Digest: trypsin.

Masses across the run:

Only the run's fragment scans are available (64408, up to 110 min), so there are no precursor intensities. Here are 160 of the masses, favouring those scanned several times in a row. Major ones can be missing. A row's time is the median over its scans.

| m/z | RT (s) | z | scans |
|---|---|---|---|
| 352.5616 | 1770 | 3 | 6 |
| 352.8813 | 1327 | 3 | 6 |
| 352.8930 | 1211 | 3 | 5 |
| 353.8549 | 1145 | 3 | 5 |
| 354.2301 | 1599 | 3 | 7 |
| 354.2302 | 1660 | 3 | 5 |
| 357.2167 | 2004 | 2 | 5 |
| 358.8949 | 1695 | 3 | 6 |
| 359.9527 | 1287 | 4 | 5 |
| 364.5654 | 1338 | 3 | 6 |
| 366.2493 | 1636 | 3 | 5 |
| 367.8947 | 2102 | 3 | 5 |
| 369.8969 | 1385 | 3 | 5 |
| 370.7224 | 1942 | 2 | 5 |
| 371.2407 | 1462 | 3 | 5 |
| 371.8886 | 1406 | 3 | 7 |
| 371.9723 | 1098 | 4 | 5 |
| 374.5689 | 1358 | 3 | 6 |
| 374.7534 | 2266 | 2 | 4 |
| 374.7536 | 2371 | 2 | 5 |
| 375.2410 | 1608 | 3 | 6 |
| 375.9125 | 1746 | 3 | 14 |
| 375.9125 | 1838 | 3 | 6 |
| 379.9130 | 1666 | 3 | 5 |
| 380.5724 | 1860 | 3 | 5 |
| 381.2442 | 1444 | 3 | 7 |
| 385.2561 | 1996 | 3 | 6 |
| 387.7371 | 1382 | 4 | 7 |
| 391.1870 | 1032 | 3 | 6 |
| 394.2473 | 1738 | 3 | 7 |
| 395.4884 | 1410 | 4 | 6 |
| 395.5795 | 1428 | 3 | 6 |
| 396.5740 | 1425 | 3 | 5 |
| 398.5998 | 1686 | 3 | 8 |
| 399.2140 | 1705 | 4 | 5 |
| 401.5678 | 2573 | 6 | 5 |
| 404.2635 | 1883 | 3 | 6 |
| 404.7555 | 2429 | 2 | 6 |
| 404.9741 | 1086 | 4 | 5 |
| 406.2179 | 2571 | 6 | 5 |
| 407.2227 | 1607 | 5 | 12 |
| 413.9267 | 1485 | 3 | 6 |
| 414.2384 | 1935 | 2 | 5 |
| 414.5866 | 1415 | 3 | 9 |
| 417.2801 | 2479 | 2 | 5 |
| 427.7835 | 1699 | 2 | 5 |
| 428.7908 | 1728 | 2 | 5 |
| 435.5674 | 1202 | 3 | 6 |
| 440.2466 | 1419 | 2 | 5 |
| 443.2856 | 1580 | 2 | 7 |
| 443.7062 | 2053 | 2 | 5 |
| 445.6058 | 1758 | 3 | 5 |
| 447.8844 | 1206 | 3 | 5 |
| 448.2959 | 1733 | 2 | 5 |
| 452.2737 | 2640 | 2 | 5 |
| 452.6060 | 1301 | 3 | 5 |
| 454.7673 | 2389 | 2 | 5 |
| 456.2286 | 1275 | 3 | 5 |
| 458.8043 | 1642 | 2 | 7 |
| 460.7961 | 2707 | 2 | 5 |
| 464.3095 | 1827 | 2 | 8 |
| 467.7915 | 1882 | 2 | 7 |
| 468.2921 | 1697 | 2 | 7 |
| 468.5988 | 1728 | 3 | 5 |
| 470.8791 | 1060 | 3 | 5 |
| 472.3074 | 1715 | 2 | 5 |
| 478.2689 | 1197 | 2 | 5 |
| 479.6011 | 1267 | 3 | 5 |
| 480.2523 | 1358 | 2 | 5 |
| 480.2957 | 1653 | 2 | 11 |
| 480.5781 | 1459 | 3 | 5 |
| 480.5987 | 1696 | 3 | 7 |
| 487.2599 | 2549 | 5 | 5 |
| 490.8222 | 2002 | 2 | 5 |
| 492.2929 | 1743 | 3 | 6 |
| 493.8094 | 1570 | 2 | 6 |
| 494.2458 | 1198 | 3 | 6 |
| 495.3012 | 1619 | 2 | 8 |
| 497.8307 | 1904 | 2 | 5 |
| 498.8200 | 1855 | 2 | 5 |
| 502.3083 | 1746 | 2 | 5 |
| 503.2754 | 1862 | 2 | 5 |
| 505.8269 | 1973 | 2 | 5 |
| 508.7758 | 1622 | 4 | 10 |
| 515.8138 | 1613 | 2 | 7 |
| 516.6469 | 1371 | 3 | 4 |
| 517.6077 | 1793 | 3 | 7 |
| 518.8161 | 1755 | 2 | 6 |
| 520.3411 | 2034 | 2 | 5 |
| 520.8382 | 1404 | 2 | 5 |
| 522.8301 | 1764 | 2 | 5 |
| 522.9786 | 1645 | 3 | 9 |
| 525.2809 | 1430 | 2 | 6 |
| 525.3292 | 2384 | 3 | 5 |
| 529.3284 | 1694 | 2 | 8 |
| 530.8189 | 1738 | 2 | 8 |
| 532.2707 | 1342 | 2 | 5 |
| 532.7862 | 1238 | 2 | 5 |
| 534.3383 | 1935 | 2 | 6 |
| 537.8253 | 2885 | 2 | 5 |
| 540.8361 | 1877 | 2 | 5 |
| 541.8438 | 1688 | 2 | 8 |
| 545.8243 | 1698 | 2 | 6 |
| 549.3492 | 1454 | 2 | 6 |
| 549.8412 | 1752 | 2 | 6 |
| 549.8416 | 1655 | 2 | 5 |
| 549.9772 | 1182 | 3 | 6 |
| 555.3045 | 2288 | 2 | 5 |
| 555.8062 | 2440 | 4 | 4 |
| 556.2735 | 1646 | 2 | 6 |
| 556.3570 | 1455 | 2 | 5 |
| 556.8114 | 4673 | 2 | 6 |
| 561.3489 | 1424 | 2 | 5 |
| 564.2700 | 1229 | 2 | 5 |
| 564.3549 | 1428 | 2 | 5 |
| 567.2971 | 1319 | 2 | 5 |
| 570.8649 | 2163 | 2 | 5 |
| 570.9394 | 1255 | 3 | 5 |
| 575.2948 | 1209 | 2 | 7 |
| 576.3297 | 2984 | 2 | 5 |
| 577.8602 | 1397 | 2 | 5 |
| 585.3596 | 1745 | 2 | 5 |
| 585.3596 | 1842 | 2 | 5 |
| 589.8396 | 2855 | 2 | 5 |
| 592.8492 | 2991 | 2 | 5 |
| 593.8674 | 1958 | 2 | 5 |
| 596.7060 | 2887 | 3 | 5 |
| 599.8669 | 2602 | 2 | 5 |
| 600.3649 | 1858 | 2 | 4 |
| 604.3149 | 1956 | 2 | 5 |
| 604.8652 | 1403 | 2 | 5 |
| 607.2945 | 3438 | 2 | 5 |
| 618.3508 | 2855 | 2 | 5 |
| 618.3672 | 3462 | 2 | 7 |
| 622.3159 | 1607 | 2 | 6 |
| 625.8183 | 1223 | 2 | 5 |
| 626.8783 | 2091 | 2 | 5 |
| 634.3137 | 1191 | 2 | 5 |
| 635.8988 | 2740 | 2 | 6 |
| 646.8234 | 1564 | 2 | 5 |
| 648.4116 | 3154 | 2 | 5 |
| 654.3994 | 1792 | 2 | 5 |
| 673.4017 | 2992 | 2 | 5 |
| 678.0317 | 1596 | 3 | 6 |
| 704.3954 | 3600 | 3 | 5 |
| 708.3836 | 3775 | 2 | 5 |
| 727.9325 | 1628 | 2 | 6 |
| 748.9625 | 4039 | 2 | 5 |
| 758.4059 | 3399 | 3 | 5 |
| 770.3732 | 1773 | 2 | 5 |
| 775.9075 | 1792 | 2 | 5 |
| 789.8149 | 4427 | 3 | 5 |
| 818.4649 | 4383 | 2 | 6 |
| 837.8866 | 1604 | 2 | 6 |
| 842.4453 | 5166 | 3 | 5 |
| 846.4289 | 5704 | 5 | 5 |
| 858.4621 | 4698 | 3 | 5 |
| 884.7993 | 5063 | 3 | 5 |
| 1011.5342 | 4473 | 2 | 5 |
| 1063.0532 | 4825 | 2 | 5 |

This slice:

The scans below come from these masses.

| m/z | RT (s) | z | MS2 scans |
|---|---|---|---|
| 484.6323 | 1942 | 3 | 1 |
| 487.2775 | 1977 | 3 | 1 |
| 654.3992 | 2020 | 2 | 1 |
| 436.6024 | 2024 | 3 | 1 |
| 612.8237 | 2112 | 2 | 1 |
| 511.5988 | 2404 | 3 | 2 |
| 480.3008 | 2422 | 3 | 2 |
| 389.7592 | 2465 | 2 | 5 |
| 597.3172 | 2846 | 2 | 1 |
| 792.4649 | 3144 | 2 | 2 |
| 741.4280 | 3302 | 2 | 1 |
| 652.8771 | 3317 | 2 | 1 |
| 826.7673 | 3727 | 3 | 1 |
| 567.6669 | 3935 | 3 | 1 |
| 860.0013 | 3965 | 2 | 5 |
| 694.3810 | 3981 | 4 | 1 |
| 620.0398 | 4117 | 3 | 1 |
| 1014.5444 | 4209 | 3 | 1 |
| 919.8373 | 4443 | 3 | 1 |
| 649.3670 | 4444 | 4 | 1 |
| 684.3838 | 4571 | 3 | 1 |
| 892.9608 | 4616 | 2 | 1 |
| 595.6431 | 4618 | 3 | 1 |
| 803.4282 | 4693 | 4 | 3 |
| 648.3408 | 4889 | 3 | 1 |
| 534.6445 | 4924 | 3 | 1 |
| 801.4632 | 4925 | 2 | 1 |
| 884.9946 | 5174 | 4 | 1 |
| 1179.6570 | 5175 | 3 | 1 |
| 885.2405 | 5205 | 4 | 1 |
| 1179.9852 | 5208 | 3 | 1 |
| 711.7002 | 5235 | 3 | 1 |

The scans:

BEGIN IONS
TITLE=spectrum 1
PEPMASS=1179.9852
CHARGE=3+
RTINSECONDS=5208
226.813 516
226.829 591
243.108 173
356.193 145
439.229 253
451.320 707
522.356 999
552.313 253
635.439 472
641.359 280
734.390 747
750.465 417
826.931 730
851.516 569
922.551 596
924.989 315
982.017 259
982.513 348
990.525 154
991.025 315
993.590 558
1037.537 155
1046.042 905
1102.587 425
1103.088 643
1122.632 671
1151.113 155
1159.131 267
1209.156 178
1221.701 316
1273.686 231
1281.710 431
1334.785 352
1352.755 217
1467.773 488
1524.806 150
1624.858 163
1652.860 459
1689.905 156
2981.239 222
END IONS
Peptide matches: {"[+304.2071]-RLVTYQTDAN[+0.9840]GQPVNQILVEAATDIAK[+304.2071]": "99%"}
Fragment ions:
y2	522.356
b16 2+	1046.042
b10 2+	734.390
b12 2+	826.931
y1	451.320
y8	1122.632
b17 2+ 13C	1103.088
y6	922.551
y5	851.516
y7	993.590
b10	1467.773
y3	635.439
b12	1652.860
b8	1281.710
b17 2+	1102.587
y4	750.465
y10	1334.785
b15 2+ 13C	982.513
y9	1221.701
b14 2+	924.989
b8 2+	641.359
b18 2+	1159.131
b15 2+	982.017
internal QPVN	439.229
internal PVNQI	552.313
b9	1352.755
internal NQ	243.108
a12	1624.858
b16-NH3 2+	1037.537
b11	1524.806
internal NQI	356.193

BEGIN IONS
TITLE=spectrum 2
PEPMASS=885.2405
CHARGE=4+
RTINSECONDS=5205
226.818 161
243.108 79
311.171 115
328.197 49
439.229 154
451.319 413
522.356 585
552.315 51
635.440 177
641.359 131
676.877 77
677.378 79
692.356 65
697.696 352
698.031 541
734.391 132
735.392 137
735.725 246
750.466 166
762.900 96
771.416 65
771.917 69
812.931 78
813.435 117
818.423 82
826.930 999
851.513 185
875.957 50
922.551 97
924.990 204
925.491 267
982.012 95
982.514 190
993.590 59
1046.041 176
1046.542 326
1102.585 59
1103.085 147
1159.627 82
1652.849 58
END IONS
The same neutral mass as scan 1, at another charge and at about the same time. Shared peaks include that scan's b17 2+, y1, y2, y3, y4, y5, y6 and y7.
Peptide matches: {"[+304.2071]-RLVTYQTDAN[+0.9840]GQPVNQILVEAATDIAK[+304.2071]": "98%"}
Fragment ions:
b12 2+	826.930
y2	522.356
y1	451.319
b16 2+ 13C	1046.542
b14 2+ 13C	925.491
b14 2+	924.990
b15 2+ 13C	982.514
y5	851.513
y3	635.440
b16 2+	1046.041
y4	750.466
internal QPVN	439.229
b17 2+ 13C	1103.085
b10 2+	734.391
b8 2+	641.359
internal PVN	311.171
y6	922.551
b11 2+	762.900
b15 2+	982.012
b12-NH3 2+	818.423
b9 2+ 13C	677.378
internal NQ	243.108
b9 2+	676.877
b17 2+	1102.585
y7	993.590
b12	1652.849
internal PVNQI	552.315

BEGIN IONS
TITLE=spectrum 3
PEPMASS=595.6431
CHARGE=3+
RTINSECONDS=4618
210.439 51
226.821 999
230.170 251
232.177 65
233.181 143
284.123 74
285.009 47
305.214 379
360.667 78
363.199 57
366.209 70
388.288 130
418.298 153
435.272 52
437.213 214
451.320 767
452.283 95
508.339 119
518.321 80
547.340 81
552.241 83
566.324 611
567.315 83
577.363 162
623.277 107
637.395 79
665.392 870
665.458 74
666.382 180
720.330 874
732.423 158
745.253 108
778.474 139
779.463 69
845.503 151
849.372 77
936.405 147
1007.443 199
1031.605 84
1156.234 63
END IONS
Peptide matches: {"[+304.2071]-FNVLASQ[+0.9840]PADFDR": "99%"}
Fragment ions:
y6	720.330
b3	665.392
b2	566.324
tag ion	305.214
y3	437.213
y9	1007.443
y8	936.405
b4	778.474
y5	623.277
b1	452.283
y4	552.241
a3	637.395
y6 2+	360.667
y7	849.372
internal PAD	284.123

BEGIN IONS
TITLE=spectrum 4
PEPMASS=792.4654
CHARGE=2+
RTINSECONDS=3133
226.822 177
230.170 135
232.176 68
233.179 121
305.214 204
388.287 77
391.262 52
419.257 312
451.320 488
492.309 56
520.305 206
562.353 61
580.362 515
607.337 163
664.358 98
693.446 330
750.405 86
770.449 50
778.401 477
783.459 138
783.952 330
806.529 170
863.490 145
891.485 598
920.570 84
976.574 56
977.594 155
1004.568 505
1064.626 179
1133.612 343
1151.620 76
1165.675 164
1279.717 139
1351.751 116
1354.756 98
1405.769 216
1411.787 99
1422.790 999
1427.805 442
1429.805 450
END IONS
Peptide matches: {"[+304.2071]-NTSGNLIEK[+304.2071]": "99%"}
Fragment ions:
b6	891.485
y2	580.362
b7	1004.568
y1	451.320
b5	778.401
b8	1133.612
precursor-NH3 2+	783.952
y3	693.446
b1	419.257
b2	520.305
tag ion	305.214
y7	1064.626
y4	806.529
y8	1165.675
b3	607.337
y6	977.594
a6	863.490
precursor-H2O 2+	783.459
b4	664.358
a5	750.405
y5	920.570
y2-H2O	562.353
a7	976.574
a2	492.309
a1	391.262

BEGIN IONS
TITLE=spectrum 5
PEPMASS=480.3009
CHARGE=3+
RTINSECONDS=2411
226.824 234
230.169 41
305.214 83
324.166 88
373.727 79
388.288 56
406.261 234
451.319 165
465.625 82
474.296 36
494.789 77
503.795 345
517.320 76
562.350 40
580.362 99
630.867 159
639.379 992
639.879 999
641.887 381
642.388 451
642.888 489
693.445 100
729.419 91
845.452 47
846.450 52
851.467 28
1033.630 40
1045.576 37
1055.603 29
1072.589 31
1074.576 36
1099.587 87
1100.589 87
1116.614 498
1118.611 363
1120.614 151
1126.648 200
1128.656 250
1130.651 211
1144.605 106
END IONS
Peptide matches: {"[+304.2071]-TPSRLEK[+304.2071]": "90%"}
Fragment ions:
b1	406.261
y1	451.319
y3	693.445
y2	580.362
b4-NH3	729.419
tag ion	305.214
b4 2+	373.727
b6 2+	494.789
y6 2+	517.320
y6	1033.630
a3	562.350
precursor-H2O 3+	474.296

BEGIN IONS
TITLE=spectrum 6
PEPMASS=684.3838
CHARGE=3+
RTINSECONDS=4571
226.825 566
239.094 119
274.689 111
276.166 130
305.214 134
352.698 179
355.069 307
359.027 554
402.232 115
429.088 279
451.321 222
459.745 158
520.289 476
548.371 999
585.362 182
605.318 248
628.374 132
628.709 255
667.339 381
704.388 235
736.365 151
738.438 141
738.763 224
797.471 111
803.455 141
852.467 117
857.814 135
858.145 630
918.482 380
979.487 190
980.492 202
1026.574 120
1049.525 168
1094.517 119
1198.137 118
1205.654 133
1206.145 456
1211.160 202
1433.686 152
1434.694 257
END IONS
Peptide matches: {"[+304.2071]-N[+0.9840]GQVVDMLNGAVPK[+304.2071]": "90%", "[+304.2071]-NGQ[+0.9840]VVDMLNGAVPK[+304.2071]": "5%"}
The doubt is over which residue is modified.
Fragment ions (first sequence):
y2	548.371
b6	918.482
b3	605.318
b4	704.388
y1	451.321
b7	1049.525
b5	803.455
tag ion	305.214
y2 2+	274.689

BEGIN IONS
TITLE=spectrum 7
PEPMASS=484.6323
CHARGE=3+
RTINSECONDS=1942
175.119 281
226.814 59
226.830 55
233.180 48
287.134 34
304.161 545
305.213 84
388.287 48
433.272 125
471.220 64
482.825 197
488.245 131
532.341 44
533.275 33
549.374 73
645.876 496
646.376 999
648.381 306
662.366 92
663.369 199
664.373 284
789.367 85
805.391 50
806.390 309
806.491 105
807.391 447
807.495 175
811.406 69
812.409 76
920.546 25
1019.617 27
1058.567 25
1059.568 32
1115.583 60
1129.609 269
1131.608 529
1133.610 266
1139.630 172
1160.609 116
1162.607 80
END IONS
Peptide matches: {"[+304.2071]-QVK[+304.2071]PSER": "99%"}
Fragment ions:
y2	304.161
y1	175.119
b3 2+	482.825
y4	488.245
b1	433.272
tag ion	305.213
y4-NH3	471.220
b2	532.341
y2-NH3	287.134
y6	1019.617
y5	920.546

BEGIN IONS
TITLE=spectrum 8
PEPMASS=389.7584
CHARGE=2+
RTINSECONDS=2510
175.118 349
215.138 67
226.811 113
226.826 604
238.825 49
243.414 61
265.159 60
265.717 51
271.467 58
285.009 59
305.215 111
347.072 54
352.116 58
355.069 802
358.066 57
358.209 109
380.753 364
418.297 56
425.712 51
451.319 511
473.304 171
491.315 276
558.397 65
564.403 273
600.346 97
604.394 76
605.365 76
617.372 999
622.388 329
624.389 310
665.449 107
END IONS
Peptide matches: no peptide assigned

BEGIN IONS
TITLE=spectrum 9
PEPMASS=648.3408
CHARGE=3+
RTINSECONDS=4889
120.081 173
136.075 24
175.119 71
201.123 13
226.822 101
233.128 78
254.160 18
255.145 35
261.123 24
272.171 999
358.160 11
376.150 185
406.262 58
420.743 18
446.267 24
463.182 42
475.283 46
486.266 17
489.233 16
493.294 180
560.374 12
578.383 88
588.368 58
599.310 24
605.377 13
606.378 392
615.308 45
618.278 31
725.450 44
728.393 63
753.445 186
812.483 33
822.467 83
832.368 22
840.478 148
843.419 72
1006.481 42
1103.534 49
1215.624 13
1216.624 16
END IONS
Peptide matches: {"[+304.2071]-TSLFSPYDIEVDPR": "99%"}
Fragment ions:
y2	272.171
b3	606.378
b4	753.445
internal PYD	376.150
b2	493.294
imm F	120.081
b5	840.478
a3	578.383
b5-H2O	822.467
internal PY-CO	233.128
y7	843.419
y1	175.119
y6	728.393
b3-H2O	588.368
b1	406.262
y9	1103.534
b2-H2O	475.283
y5	615.308
a4	725.450
y8	1006.481
internal SPYD	463.182
y2-NH3	255.145
a5	812.483
internal PYDIE	618.278
internal PY	261.123
imm Y	136.075
y2-H2O	254.160
y4	486.266
internal PYDI	489.233
b8 13C	1216.624
internal SL	201.123
b8	1215.624
internal DIE	358.160

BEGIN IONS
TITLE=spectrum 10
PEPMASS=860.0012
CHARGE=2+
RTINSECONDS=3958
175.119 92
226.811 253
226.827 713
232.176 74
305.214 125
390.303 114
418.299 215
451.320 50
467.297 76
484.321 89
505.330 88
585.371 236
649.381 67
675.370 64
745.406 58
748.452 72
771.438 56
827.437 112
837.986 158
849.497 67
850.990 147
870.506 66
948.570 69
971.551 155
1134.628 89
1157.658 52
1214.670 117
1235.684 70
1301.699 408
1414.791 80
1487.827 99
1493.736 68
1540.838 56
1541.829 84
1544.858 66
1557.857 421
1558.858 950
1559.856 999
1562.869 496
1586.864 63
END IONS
Peptide matches: {"[+304.2071]-LSGSVTVGETPVIR": "99%"}
Fragment ions:
y13	1301.699
y5	585.371
b1	418.299
y9	971.551
precursor-H2O 2+	850.990
tag ion	305.214
y12	1214.670
a1	390.303
y1	175.119
b9	1134.628
y4	484.321
b2	505.330
y4-NH3	467.297
b5	748.452
b10	1235.684
b7	948.570
b4	649.381
b6	849.497
b13	1544.858
y8	870.506
y7	771.438
y11	1157.658

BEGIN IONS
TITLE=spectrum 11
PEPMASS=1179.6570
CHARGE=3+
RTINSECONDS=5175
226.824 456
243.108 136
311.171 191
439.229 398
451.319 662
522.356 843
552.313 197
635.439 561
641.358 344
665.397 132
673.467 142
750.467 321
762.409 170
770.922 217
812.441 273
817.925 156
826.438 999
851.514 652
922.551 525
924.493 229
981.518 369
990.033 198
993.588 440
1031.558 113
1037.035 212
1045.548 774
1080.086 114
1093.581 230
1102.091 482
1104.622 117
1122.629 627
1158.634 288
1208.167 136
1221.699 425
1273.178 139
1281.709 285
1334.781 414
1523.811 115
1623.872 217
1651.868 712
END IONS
Relative to scan 2, this peptide measures about 0.98 Da lighter. The peaks in common include that scan's b8 2+, y1, y2, y3, y4, y5, y6 and y7. Moved by the same mass, divided by the ion's charge: scan 2's b11 2+ to 762.409, b12 to 1651.868, b12 2+ to 826.438, b14 2+ to 924.493, b15 2+ to 981.518.
Peptide matches: {"[+304.2071]-RLVTYQTDANGQPVNQILVEAATDIAK[+304.2071]": "99%"}
Fragment ions:
b12 2+	826.438
y2	522.356
b16 2+	1045.548
b12	1651.868
y1	451.319
y5	851.514
y8	1122.629
y3	635.439
y6	922.551
b17 2+	1102.091
y7	993.588
y9	1221.699
y10	1334.781
internal QPVN	439.229
b15 2+	981.518
b8 2+	641.358
y4	750.467
b18 2+	1158.634
b8	1281.709
b17-NH3 2+	1093.581
b14 2+	924.493
a12	1623.872
b16-NH3 2+	1037.035
internal PVNQI	552.313
internal PVN	311.171
b11 2+	762.409
b12-NH3 2+	817.925
b3	673.467
b19 2+	1208.167
internal NQ	243.108
internal PVNQIL	665.397
y8-H2O	1104.622
b11	1523.811

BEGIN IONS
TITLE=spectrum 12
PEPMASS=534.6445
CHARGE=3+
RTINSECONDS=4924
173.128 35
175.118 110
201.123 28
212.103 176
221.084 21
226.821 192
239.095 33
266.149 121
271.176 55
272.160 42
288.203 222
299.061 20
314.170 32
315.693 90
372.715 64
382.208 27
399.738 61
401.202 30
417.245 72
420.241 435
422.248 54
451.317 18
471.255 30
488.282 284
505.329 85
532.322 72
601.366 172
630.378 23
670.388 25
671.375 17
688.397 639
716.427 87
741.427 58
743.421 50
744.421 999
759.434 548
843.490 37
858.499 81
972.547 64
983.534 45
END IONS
Peptide matches: {"[+304.2071]-DLPNVASLAELR": "99%"}
Fragment ions:
b4	744.421
y6	688.397
y7	759.434
b1	420.241
y4	488.282
y2	288.203
internal PN	212.103
y5	601.366
y1	175.118
a4	716.427
a2	505.329
y8	858.499
y3	417.245
y9	972.547
y7-H2O	741.427
y2-NH3	271.176
internal ASL	272.160
b5	843.490
internal SL-CO	173.128
internal LAE	314.170
y4-NH3	471.255
internal SLAE	401.202
internal SL	201.123
internal PNVA	382.208
y6-H2O	670.388
b3	630.378
y6-NH3	671.375

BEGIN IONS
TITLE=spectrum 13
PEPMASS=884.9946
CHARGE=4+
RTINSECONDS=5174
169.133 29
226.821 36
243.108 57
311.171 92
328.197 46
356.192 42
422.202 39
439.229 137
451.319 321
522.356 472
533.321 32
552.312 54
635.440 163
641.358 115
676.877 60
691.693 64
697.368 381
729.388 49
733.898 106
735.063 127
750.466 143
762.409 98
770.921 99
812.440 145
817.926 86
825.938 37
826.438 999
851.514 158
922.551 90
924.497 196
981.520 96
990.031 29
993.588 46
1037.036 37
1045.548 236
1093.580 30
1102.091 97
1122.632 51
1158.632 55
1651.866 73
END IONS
The same neutral mass as scan 11, at another charge and at about the same time. Recurring here: scan 11's y1, y2, y3, y4, y5, y6, y7 and y8.
Peptide matches: {"[+304.2071]-RLVTYQTDANGQPVNQILVEAATDIAK[+304.2071]": "99%"}
Fragment ions:
b12 2+	826.438
y2	522.356
y1	451.319
b16 2+	1045.548
b14 2+	924.497
y3	635.440
y5	851.514
y4	750.466
internal QPVN	439.229
b8 2+	641.358
b10 2+	733.898
b11 2+	762.409
b17 2+	1102.091
b15 2+	981.520
internal PVN	311.171
y6	922.551
b12-NH3 2+	817.926
b12	1651.866
b9 2+	676.877
internal NQ	243.108
b18 2+	1158.632
internal PVNQI	552.312
y8	1122.632
y7	993.588
internal NQI	356.192
b16-NH3 2+	1037.036
b6 2+	533.321
b17-NH3 2+	1093.580

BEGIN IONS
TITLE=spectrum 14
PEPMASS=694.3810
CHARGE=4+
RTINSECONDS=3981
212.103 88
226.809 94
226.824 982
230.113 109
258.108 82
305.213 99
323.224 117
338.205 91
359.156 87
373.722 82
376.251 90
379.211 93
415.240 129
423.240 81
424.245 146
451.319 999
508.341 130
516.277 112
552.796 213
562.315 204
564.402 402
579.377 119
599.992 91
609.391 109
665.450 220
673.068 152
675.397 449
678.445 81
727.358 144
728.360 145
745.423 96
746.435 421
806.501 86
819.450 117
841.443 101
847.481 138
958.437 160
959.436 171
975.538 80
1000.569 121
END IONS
Peptide matches: {"[+304.2071]-AEGLATQEALNQSGVSTM[+15.9949]TLK[+304.2071] as its M+1 isotope": "98%"}
Fragment ions:
y1	451.319
b4	675.397
b5	746.435
y2	564.402
y3	665.450
b3	562.315
b6	847.481
y6	1000.569
internal TQ	230.113
tag ion	305.213
b1	376.251
internal TQ-H2O	212.103
internal TQE	359.156
internal QE	258.108
b7	975.538

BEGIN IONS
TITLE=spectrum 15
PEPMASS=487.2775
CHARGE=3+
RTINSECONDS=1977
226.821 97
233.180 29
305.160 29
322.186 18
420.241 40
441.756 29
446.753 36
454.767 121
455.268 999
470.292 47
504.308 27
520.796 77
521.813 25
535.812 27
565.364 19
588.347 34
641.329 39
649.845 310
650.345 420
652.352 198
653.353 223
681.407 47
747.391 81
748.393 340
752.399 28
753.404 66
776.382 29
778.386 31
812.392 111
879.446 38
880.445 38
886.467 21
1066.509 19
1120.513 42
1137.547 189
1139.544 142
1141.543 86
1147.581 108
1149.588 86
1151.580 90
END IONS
Peptide matches: {"[+304.2071]-DK[+304.2071]SMTGGR": "90%"}
Fragment ions:
y7 2+	520.796
b3 2+	470.292
b1	420.241
b4 2+	535.812

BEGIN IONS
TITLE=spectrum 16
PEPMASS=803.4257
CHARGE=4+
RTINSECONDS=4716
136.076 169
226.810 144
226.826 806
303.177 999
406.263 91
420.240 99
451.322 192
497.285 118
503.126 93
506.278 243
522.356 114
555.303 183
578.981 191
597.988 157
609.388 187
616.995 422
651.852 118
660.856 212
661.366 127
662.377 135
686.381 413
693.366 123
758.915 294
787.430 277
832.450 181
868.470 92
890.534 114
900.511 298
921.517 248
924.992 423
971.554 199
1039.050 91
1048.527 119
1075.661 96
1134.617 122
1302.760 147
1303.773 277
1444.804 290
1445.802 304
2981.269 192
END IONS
Peptide matches: no peptide assigned

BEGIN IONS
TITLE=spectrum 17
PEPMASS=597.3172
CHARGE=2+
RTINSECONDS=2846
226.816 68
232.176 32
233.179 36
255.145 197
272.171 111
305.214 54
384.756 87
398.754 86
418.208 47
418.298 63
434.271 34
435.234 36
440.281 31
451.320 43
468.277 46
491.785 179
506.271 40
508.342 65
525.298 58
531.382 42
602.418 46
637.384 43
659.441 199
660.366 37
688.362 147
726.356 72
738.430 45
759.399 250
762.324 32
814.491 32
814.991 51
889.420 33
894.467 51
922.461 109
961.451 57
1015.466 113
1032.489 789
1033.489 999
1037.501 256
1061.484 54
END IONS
Peptide matches: {"[+304.2071]-YGYAYPR": "99%"}
Fragment ions:
b4	759.399
y2-NH3	255.145
b3	688.362
y2	272.171
b5	922.461
y6	726.356
b2	525.298
tag ion	305.214
a5	894.467
y3-NH3	418.208
b1	468.277
y4	506.271
a3	660.366
y3	435.234
a1	440.281
Likely also present: [+304.2071]-IIAGHADATEGK[+304.2071], charge 3, m/z 597.68; its peaks: y1 451.320, y2 508.342, b2 531.382, b3 602.418, y3 637.384, b4 659.441, y4 738.430

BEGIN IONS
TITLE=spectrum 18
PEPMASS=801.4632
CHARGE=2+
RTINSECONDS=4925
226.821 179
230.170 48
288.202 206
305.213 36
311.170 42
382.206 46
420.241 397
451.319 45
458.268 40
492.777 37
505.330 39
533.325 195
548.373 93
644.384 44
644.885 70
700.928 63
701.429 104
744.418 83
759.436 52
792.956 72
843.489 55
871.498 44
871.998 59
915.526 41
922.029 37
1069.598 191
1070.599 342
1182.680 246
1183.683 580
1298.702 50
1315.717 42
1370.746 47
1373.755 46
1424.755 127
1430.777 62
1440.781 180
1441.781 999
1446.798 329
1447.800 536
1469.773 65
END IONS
The same neutral mass as scan 12, in a different charge state and at about the same time. The peaks in common include scan 12's b1, b4, b5, y2 and y7.
Peptide matches: {"[+304.2071]-DLPNVASLAELR": "90%"}
Fragment ions:
b1	420.241
y11	1182.680
y2	288.202
b2	533.325
y10	1069.598
b4	744.418
b5	843.489
y7	759.436
internal PNVA	382.206
internal PNV	311.170
a2	505.330
tag ion	305.213

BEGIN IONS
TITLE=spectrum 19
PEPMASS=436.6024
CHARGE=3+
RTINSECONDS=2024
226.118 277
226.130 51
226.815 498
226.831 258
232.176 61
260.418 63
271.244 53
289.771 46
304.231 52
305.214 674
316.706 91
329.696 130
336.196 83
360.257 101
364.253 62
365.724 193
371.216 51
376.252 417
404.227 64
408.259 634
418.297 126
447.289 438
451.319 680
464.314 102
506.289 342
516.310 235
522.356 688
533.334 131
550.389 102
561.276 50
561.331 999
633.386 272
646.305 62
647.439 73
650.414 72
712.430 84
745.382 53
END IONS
Peptide matches: {"[+304.2071]-AANPQAK[+304.2071]": "99%"}
Fragment ions:
b3	561.331
y2	522.356
y1	451.319
tag ion	305.214
b2	447.289
b1	376.252
internal PQ	226.118
y3-NH3	633.386
y4-NH3 2+	365.724
a3	533.334
y3	650.414

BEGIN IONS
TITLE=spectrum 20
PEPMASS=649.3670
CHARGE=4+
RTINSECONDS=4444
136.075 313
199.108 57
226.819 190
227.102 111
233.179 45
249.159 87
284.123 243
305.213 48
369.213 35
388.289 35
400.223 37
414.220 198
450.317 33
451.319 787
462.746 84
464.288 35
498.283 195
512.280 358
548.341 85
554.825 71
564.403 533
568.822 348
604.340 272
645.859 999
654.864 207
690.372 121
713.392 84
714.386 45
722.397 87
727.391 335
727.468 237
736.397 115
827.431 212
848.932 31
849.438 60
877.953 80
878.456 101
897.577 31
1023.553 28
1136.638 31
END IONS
Peptide matches: {"[+304.2071]-QAADHPVIATYPEGLYLK[+304.2071]": "99%"}
Fragment ions:
b10-H2O 2+	645.859
y1	451.319
y2	564.403
b7 2+	512.280
b8 2+	568.822
b11-H2O 2+	727.391
imm Y	136.075
b9 2+	604.340
internal PEG	284.123
y3	727.468
b5	827.431
b10 2+	654.864
b5 2+	414.220
b4	690.372
b11 2+	736.397
internal PE	227.102
b14 2+ 13C	878.456
b6 2+	462.746
b14 2+	877.953
b13 2+	849.438
internal PE-CO	199.108
tag ion	305.213
b8	1136.638
y5	897.577
b7	1023.553

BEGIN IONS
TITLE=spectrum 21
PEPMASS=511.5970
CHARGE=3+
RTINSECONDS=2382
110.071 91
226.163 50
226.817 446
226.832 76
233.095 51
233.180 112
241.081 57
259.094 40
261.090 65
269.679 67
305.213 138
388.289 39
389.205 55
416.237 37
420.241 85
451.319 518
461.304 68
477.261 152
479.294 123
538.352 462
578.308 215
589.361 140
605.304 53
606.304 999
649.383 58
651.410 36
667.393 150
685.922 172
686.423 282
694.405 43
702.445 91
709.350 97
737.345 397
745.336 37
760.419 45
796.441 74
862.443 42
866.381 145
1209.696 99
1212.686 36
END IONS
Peptide matches: {"[+304.2071]-DGEMEESK[+304.2071]": "99%"}
Fragment ions:
b3	606.304
y1	451.319
y2	538.352
b4	737.345
a3	578.308
b2	477.261
y3	667.393
b5	866.381
tag ion	305.213
a4	709.350
b1	420.241
y4	796.441
y2 2+	269.679
internal EM	261.090
y3-H2O	649.383
internal EE-H2O	241.081
internal EM-CO	233.095
y1 2+	226.163
internal EE	259.094

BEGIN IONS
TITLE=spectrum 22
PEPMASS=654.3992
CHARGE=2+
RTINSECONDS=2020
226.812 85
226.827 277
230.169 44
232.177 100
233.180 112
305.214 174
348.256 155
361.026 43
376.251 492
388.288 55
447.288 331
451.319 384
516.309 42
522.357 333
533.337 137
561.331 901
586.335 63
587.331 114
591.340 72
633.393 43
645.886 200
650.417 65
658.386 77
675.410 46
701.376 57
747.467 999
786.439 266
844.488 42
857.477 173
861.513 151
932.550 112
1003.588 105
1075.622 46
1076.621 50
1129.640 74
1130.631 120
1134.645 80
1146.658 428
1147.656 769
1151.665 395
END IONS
Same neutral mass as scan 19, in a different charge state and at about the same time. Shared peaks include scan 19's b1, b2, b3, y1, y2 and y3.
Peptide matches: {"[+304.2071]-AANPQAK[+304.2071]": "99%"}
Fragment ions:
y4	747.467
b3	561.331
b1	376.251
y1	451.319
y2	522.357
b2	447.288
b5	786.439
precursor-NH3 2+	645.886
tag ion	305.214
b6	857.477
a1	348.256
y5	861.513
a3	533.337
y6	932.550
b4	658.386
y3	650.417
y3-NH3	633.393
y5-NH3	844.488

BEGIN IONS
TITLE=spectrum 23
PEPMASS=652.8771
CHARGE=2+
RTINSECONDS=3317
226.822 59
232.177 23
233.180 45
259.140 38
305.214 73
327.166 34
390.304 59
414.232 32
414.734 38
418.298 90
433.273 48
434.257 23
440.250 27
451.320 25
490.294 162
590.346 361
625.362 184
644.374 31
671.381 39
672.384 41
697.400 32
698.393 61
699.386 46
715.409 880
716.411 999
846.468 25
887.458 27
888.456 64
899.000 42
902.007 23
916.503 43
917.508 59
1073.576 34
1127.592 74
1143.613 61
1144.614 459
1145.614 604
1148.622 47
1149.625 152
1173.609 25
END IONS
Peptide matches: {"[+304.2071]-IGDPTGALTR": "50%", "something else": "50%"}
Fragment ions:
y7	715.409
b3	590.346
b1	418.298
tag ion	305.214
a1	390.304
b7	916.503
y2-NH3	259.140
internal PTGA	327.166
y7-H2O	697.400
y9	887.458
internal PTGAL	440.250

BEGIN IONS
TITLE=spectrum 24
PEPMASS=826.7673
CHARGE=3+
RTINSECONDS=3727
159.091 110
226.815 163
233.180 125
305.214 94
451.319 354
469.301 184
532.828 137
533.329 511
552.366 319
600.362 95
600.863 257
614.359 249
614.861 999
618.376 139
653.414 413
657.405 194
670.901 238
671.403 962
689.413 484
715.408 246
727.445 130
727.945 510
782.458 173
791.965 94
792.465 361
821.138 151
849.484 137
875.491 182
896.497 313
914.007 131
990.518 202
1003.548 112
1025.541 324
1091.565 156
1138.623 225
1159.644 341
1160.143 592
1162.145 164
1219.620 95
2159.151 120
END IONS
Peptide matches: {"[+304.2071]-LEAAWQQQQTSSTPAATVTR": "90%"}
Fragment ions:
b4-H2O	671.403
b4	689.413
y7	715.408
y10	990.518
b5	875.491
y11	1091.565
b3	618.376
b6	1003.548
imm W	159.091
y12	1219.620
b3-H2O	600.362
tag ion	305.214
Likely also present: [+304.2071]-K[+304.2071]AEQYLLENETTK[+304.2071], charge 3, m/z 827.14; its peaks: y1 451.319, y2 552.366, y3 653.414, y4 782.458, y5 896.497, y6 1025.541, y7 1138.623

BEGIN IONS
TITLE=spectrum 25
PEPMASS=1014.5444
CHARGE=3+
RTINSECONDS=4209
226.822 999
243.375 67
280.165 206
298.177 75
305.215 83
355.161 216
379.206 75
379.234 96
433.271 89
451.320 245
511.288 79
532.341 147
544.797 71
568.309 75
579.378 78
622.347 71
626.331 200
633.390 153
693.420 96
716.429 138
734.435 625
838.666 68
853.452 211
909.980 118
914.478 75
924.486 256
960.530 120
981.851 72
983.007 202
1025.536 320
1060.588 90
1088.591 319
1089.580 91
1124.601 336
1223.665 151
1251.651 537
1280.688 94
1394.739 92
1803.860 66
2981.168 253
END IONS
Peptide matches: {"[+304.2071]-QVTTPEQYPLSVNGVVTAC[+57.0215]NQK[+304.2071]": "99%"}
Fragment ions:
b4	734.435
b8	1251.651
y7	1124.601
y6	1025.536
b7	1088.591
y5	924.486
y1	451.320
internal PEQ	355.161
y4	853.452
internal PLS-H2O	280.165
b3	633.390
y8	1223.665
b2	532.341
b4-H2O	716.429
b6	960.530
y3	693.420
y9	1280.688
y10	1394.739
a7	1060.588
b1	433.271
tag ion	305.215
internal PLSVN	511.288
y2	579.378
internal PLSVNG	568.309
internal PLS	298.177

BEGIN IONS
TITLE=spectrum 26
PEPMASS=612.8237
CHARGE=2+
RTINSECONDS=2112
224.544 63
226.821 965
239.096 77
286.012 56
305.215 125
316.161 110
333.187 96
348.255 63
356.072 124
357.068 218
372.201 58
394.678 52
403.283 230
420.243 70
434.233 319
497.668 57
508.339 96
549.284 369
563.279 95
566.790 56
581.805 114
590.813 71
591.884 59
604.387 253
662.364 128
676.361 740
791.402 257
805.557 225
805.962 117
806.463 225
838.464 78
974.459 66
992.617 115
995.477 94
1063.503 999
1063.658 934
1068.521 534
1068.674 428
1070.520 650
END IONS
Peptide matches: {"[+304.2071]-EDLETGTR": "99%"}
Fragment ions:
y6	676.361
b2	549.284
y4	434.233
b4	791.402
b3	662.364
tag ion	305.215
y3-NH3	316.161
y3	333.187
y5	563.279

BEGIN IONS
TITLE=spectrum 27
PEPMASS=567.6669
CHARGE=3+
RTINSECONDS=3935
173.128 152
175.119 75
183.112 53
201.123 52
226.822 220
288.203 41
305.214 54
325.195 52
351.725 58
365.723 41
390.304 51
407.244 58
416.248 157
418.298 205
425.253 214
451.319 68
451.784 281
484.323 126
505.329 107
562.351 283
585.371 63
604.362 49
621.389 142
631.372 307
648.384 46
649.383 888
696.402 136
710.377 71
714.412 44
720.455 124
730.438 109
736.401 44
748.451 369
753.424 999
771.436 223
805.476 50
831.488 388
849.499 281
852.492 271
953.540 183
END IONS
Peptide matches: unknown

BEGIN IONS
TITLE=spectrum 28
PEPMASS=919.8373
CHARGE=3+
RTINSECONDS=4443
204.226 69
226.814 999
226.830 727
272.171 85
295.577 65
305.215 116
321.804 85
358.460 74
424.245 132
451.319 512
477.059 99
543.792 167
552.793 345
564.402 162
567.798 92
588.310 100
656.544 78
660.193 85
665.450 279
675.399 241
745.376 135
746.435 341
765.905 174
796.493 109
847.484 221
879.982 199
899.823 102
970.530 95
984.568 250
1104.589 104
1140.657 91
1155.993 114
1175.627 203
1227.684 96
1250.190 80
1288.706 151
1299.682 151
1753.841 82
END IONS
Peptide matches: {"[+304.2071]-AEGLATQEALNQSGVSTMTLK[+304.2071]": "99%"}
Fragment ions:
y1	451.319
b5	746.435
y3	665.450
y6	984.568
b4	675.399
b6	847.484
b9	1175.627
y2	564.402
b10	1288.706
tag ion	305.215
y4	796.493
b8	1104.589
y9	1227.684
y8	1140.657

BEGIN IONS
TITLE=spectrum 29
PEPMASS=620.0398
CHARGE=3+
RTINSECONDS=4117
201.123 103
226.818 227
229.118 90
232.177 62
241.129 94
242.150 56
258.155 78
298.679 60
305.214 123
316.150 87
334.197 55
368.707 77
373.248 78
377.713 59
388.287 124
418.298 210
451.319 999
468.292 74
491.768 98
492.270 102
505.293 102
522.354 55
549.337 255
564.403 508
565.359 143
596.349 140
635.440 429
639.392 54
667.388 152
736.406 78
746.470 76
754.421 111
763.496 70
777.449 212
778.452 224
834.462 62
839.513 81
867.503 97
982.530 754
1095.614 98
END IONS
Peptide matches: {"TRPIQASLDLQALK[+304.2071]": "99%"}
Fragment ions:
y1	451.319
b9	982.530
y2	564.403
y3	635.440
b6	667.388
b5	596.349
tag ion	305.214
b7	754.421
internal SL	201.123
b9 2+ 13C	492.270
b10	1095.614
b9 2+	491.768
b8	867.503
b2-NH3	241.129
internal LD	229.118
internal SLD	316.150
a8	839.513
b2	258.155
b7-H2O	736.406
b7-H2O 2+	368.707
y4-NH3	746.470
b4	468.292
y4	763.496
b5 2+	298.679
b7 2+	377.713
internal IQ	242.150
b6 2+	334.197
a6	639.392

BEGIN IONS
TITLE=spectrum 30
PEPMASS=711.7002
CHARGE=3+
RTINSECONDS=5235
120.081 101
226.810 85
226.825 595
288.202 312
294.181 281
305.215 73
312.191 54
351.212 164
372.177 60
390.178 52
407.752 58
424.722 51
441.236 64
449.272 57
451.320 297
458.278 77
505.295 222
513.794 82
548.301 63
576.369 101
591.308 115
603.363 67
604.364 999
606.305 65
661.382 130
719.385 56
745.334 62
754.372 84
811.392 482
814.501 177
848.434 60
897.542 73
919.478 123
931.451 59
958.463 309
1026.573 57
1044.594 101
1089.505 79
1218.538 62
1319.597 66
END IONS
Peptide matches: {"[+304.2071]-AEVPLTEMFGYSTDLR": "99%"}
Fragment ions:
b3	604.364
y7	811.392
y2	288.202
y8	958.463
internal PLT-H2O	294.181
b2	505.295
b5	814.501
y5	591.308
imm F	120.081
a3	576.369
b7	1044.594
y6	754.372
y9	1089.505
b6-H2O	897.542
tag ion	305.215
y11	1319.597
internal PLTE	441.236
y10	1218.538
b7-H2O	1026.573
internal PLT	312.191

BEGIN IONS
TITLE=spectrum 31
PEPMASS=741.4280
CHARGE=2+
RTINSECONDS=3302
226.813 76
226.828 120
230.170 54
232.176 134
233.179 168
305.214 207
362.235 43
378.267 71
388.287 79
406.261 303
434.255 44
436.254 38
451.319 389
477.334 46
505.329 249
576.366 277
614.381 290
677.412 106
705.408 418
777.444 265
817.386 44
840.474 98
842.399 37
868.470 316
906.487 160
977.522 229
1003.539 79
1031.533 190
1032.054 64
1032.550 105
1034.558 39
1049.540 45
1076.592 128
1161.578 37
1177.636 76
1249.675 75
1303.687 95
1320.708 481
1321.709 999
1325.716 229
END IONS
Peptide matches: {"[+304.2071]-TVAEYYK[+304.2071]": "99%"}
Fragment ions:
b4	705.408
y1	451.319
b5	868.470
b1	406.261
y2	614.381
b3	576.366
y3	777.444
b2	505.329
y5	977.522
tag ion	305.214
b6	1031.533
y4	906.487
y6	1076.592
a4	677.412
a5	840.474
a6	1003.539
a1	378.267
a2	477.334

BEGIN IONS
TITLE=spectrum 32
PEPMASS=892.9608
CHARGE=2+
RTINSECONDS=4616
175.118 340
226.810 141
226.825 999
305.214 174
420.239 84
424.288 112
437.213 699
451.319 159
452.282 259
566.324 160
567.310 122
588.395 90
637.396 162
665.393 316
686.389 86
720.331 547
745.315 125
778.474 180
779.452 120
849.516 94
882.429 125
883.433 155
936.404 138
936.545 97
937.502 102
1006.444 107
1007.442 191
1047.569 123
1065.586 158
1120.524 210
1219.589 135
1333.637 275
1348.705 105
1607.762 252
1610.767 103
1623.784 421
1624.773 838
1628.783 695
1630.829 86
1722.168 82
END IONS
The same neutral mass as scan 3, in a different charge state and at about the same time. Recurring here: that scan's b1, b2, b3, b4, y3, y6, y8 and y9.
Peptide matches: {"[+304.2071]-FNVLASQ[+0.9840]PADFDR": "99%"}
Fragment ions:
y3	437.213
y6	720.331
y1	175.118
b3	665.393
y12	1333.637
b1	452.282
y10	1120.524
y9	1007.442
b4	778.474
tag ion	305.214
a3	637.396
b2	566.324
b7	1065.586
y8	936.404
y11	1219.589
b7-H2O	1047.569
a1	424.288
b10	1348.705
b6	936.545
b5	849.516

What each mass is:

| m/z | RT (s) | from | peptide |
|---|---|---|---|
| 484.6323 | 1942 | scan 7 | [+304.2071]-QVK[+304.2071]PSER |
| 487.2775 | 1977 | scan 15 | [+304.2071]-DK[+304.2071]SMTGGR |
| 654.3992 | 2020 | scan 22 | [+304.2071]-AANPQAK[+304.2071] |
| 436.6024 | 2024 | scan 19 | [+304.2071]-AANPQAK[+304.2071] |
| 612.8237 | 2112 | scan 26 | [+304.2071]-EDLETGTR |
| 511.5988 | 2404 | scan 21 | [+304.2071]-DGEMEESK[+304.2071] |
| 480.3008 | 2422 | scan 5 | [+304.2071]-TPSRLEK[+304.2071] |
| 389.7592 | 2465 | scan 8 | unassigned |
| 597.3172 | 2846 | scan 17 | [+304.2071]-YGYAYPR |
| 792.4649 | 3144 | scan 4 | [+304.2071]-NTSGNLIEK[+304.2071] |
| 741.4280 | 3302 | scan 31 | [+304.2071]-TVAEYYK[+304.2071] |
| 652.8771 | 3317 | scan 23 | [+304.2071]-IGDPTGALTR (only a guess) |
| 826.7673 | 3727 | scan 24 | [+304.2071]-LEAAWQQQQTSSTPAATVTR |
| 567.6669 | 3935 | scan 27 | unassigned |
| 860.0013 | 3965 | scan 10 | [+304.2071]-LSGSVTVGETPVIR |
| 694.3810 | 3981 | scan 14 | [+304.2071]-AEGLATQEALNQSGVSTM[+15.9949]TLK[+304.2071] as its M+1 isotope |
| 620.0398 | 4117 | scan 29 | TRPIQASLDLQALK[+304.2071] |
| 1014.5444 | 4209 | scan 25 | [+304.2071]-QVTTPEQYPLSVNGVVTAC[+57.0215]NQK[+304.2071] |
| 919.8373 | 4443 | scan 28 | [+304.2071]-AEGLATQEALNQSGVSTMTLK[+304.2071] |
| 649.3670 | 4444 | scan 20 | [+304.2071]-QAADHPVIATYPEGLYLK[+304.2071] |
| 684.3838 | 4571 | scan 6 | [+304.2071]-N[+0.9840]GQVVDMLNGAVPK[+304.2071] (site uncertain) |
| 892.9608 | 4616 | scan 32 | [+304.2071]-FNVLASQ[+0.9840]PADFDR |
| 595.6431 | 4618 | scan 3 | [+304.2071]-FNVLASQ[+0.9840]PADFDR |
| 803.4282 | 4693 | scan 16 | unassigned |
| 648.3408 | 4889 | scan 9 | [+304.2071]-TSLFSPYDIEVDPR |
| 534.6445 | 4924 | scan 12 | [+304.2071]-DLPNVASLAELR |
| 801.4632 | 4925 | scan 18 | [+304.2071]-DLPNVASLAELR |
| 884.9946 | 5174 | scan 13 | [+304.2071]-RLVTYQTDANGQPVNQILVEAATDIAK[+304.2071] |
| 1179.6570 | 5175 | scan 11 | [+304.2071]-RLVTYQTDANGQPVNQILVEAATDIAK[+304.2071] |
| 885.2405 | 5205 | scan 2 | [+304.2071]-RLVTYQTDAN[+0.9840]GQPVNQILVEAATDIAK[+304.2071] |
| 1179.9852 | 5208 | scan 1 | [+304.2071]-RLVTYQTDAN[+0.9840]GQPVNQILVEAATDIAK[+304.2071] |
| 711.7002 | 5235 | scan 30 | [+304.2071]-AEVPLTEMFGYSTDLR |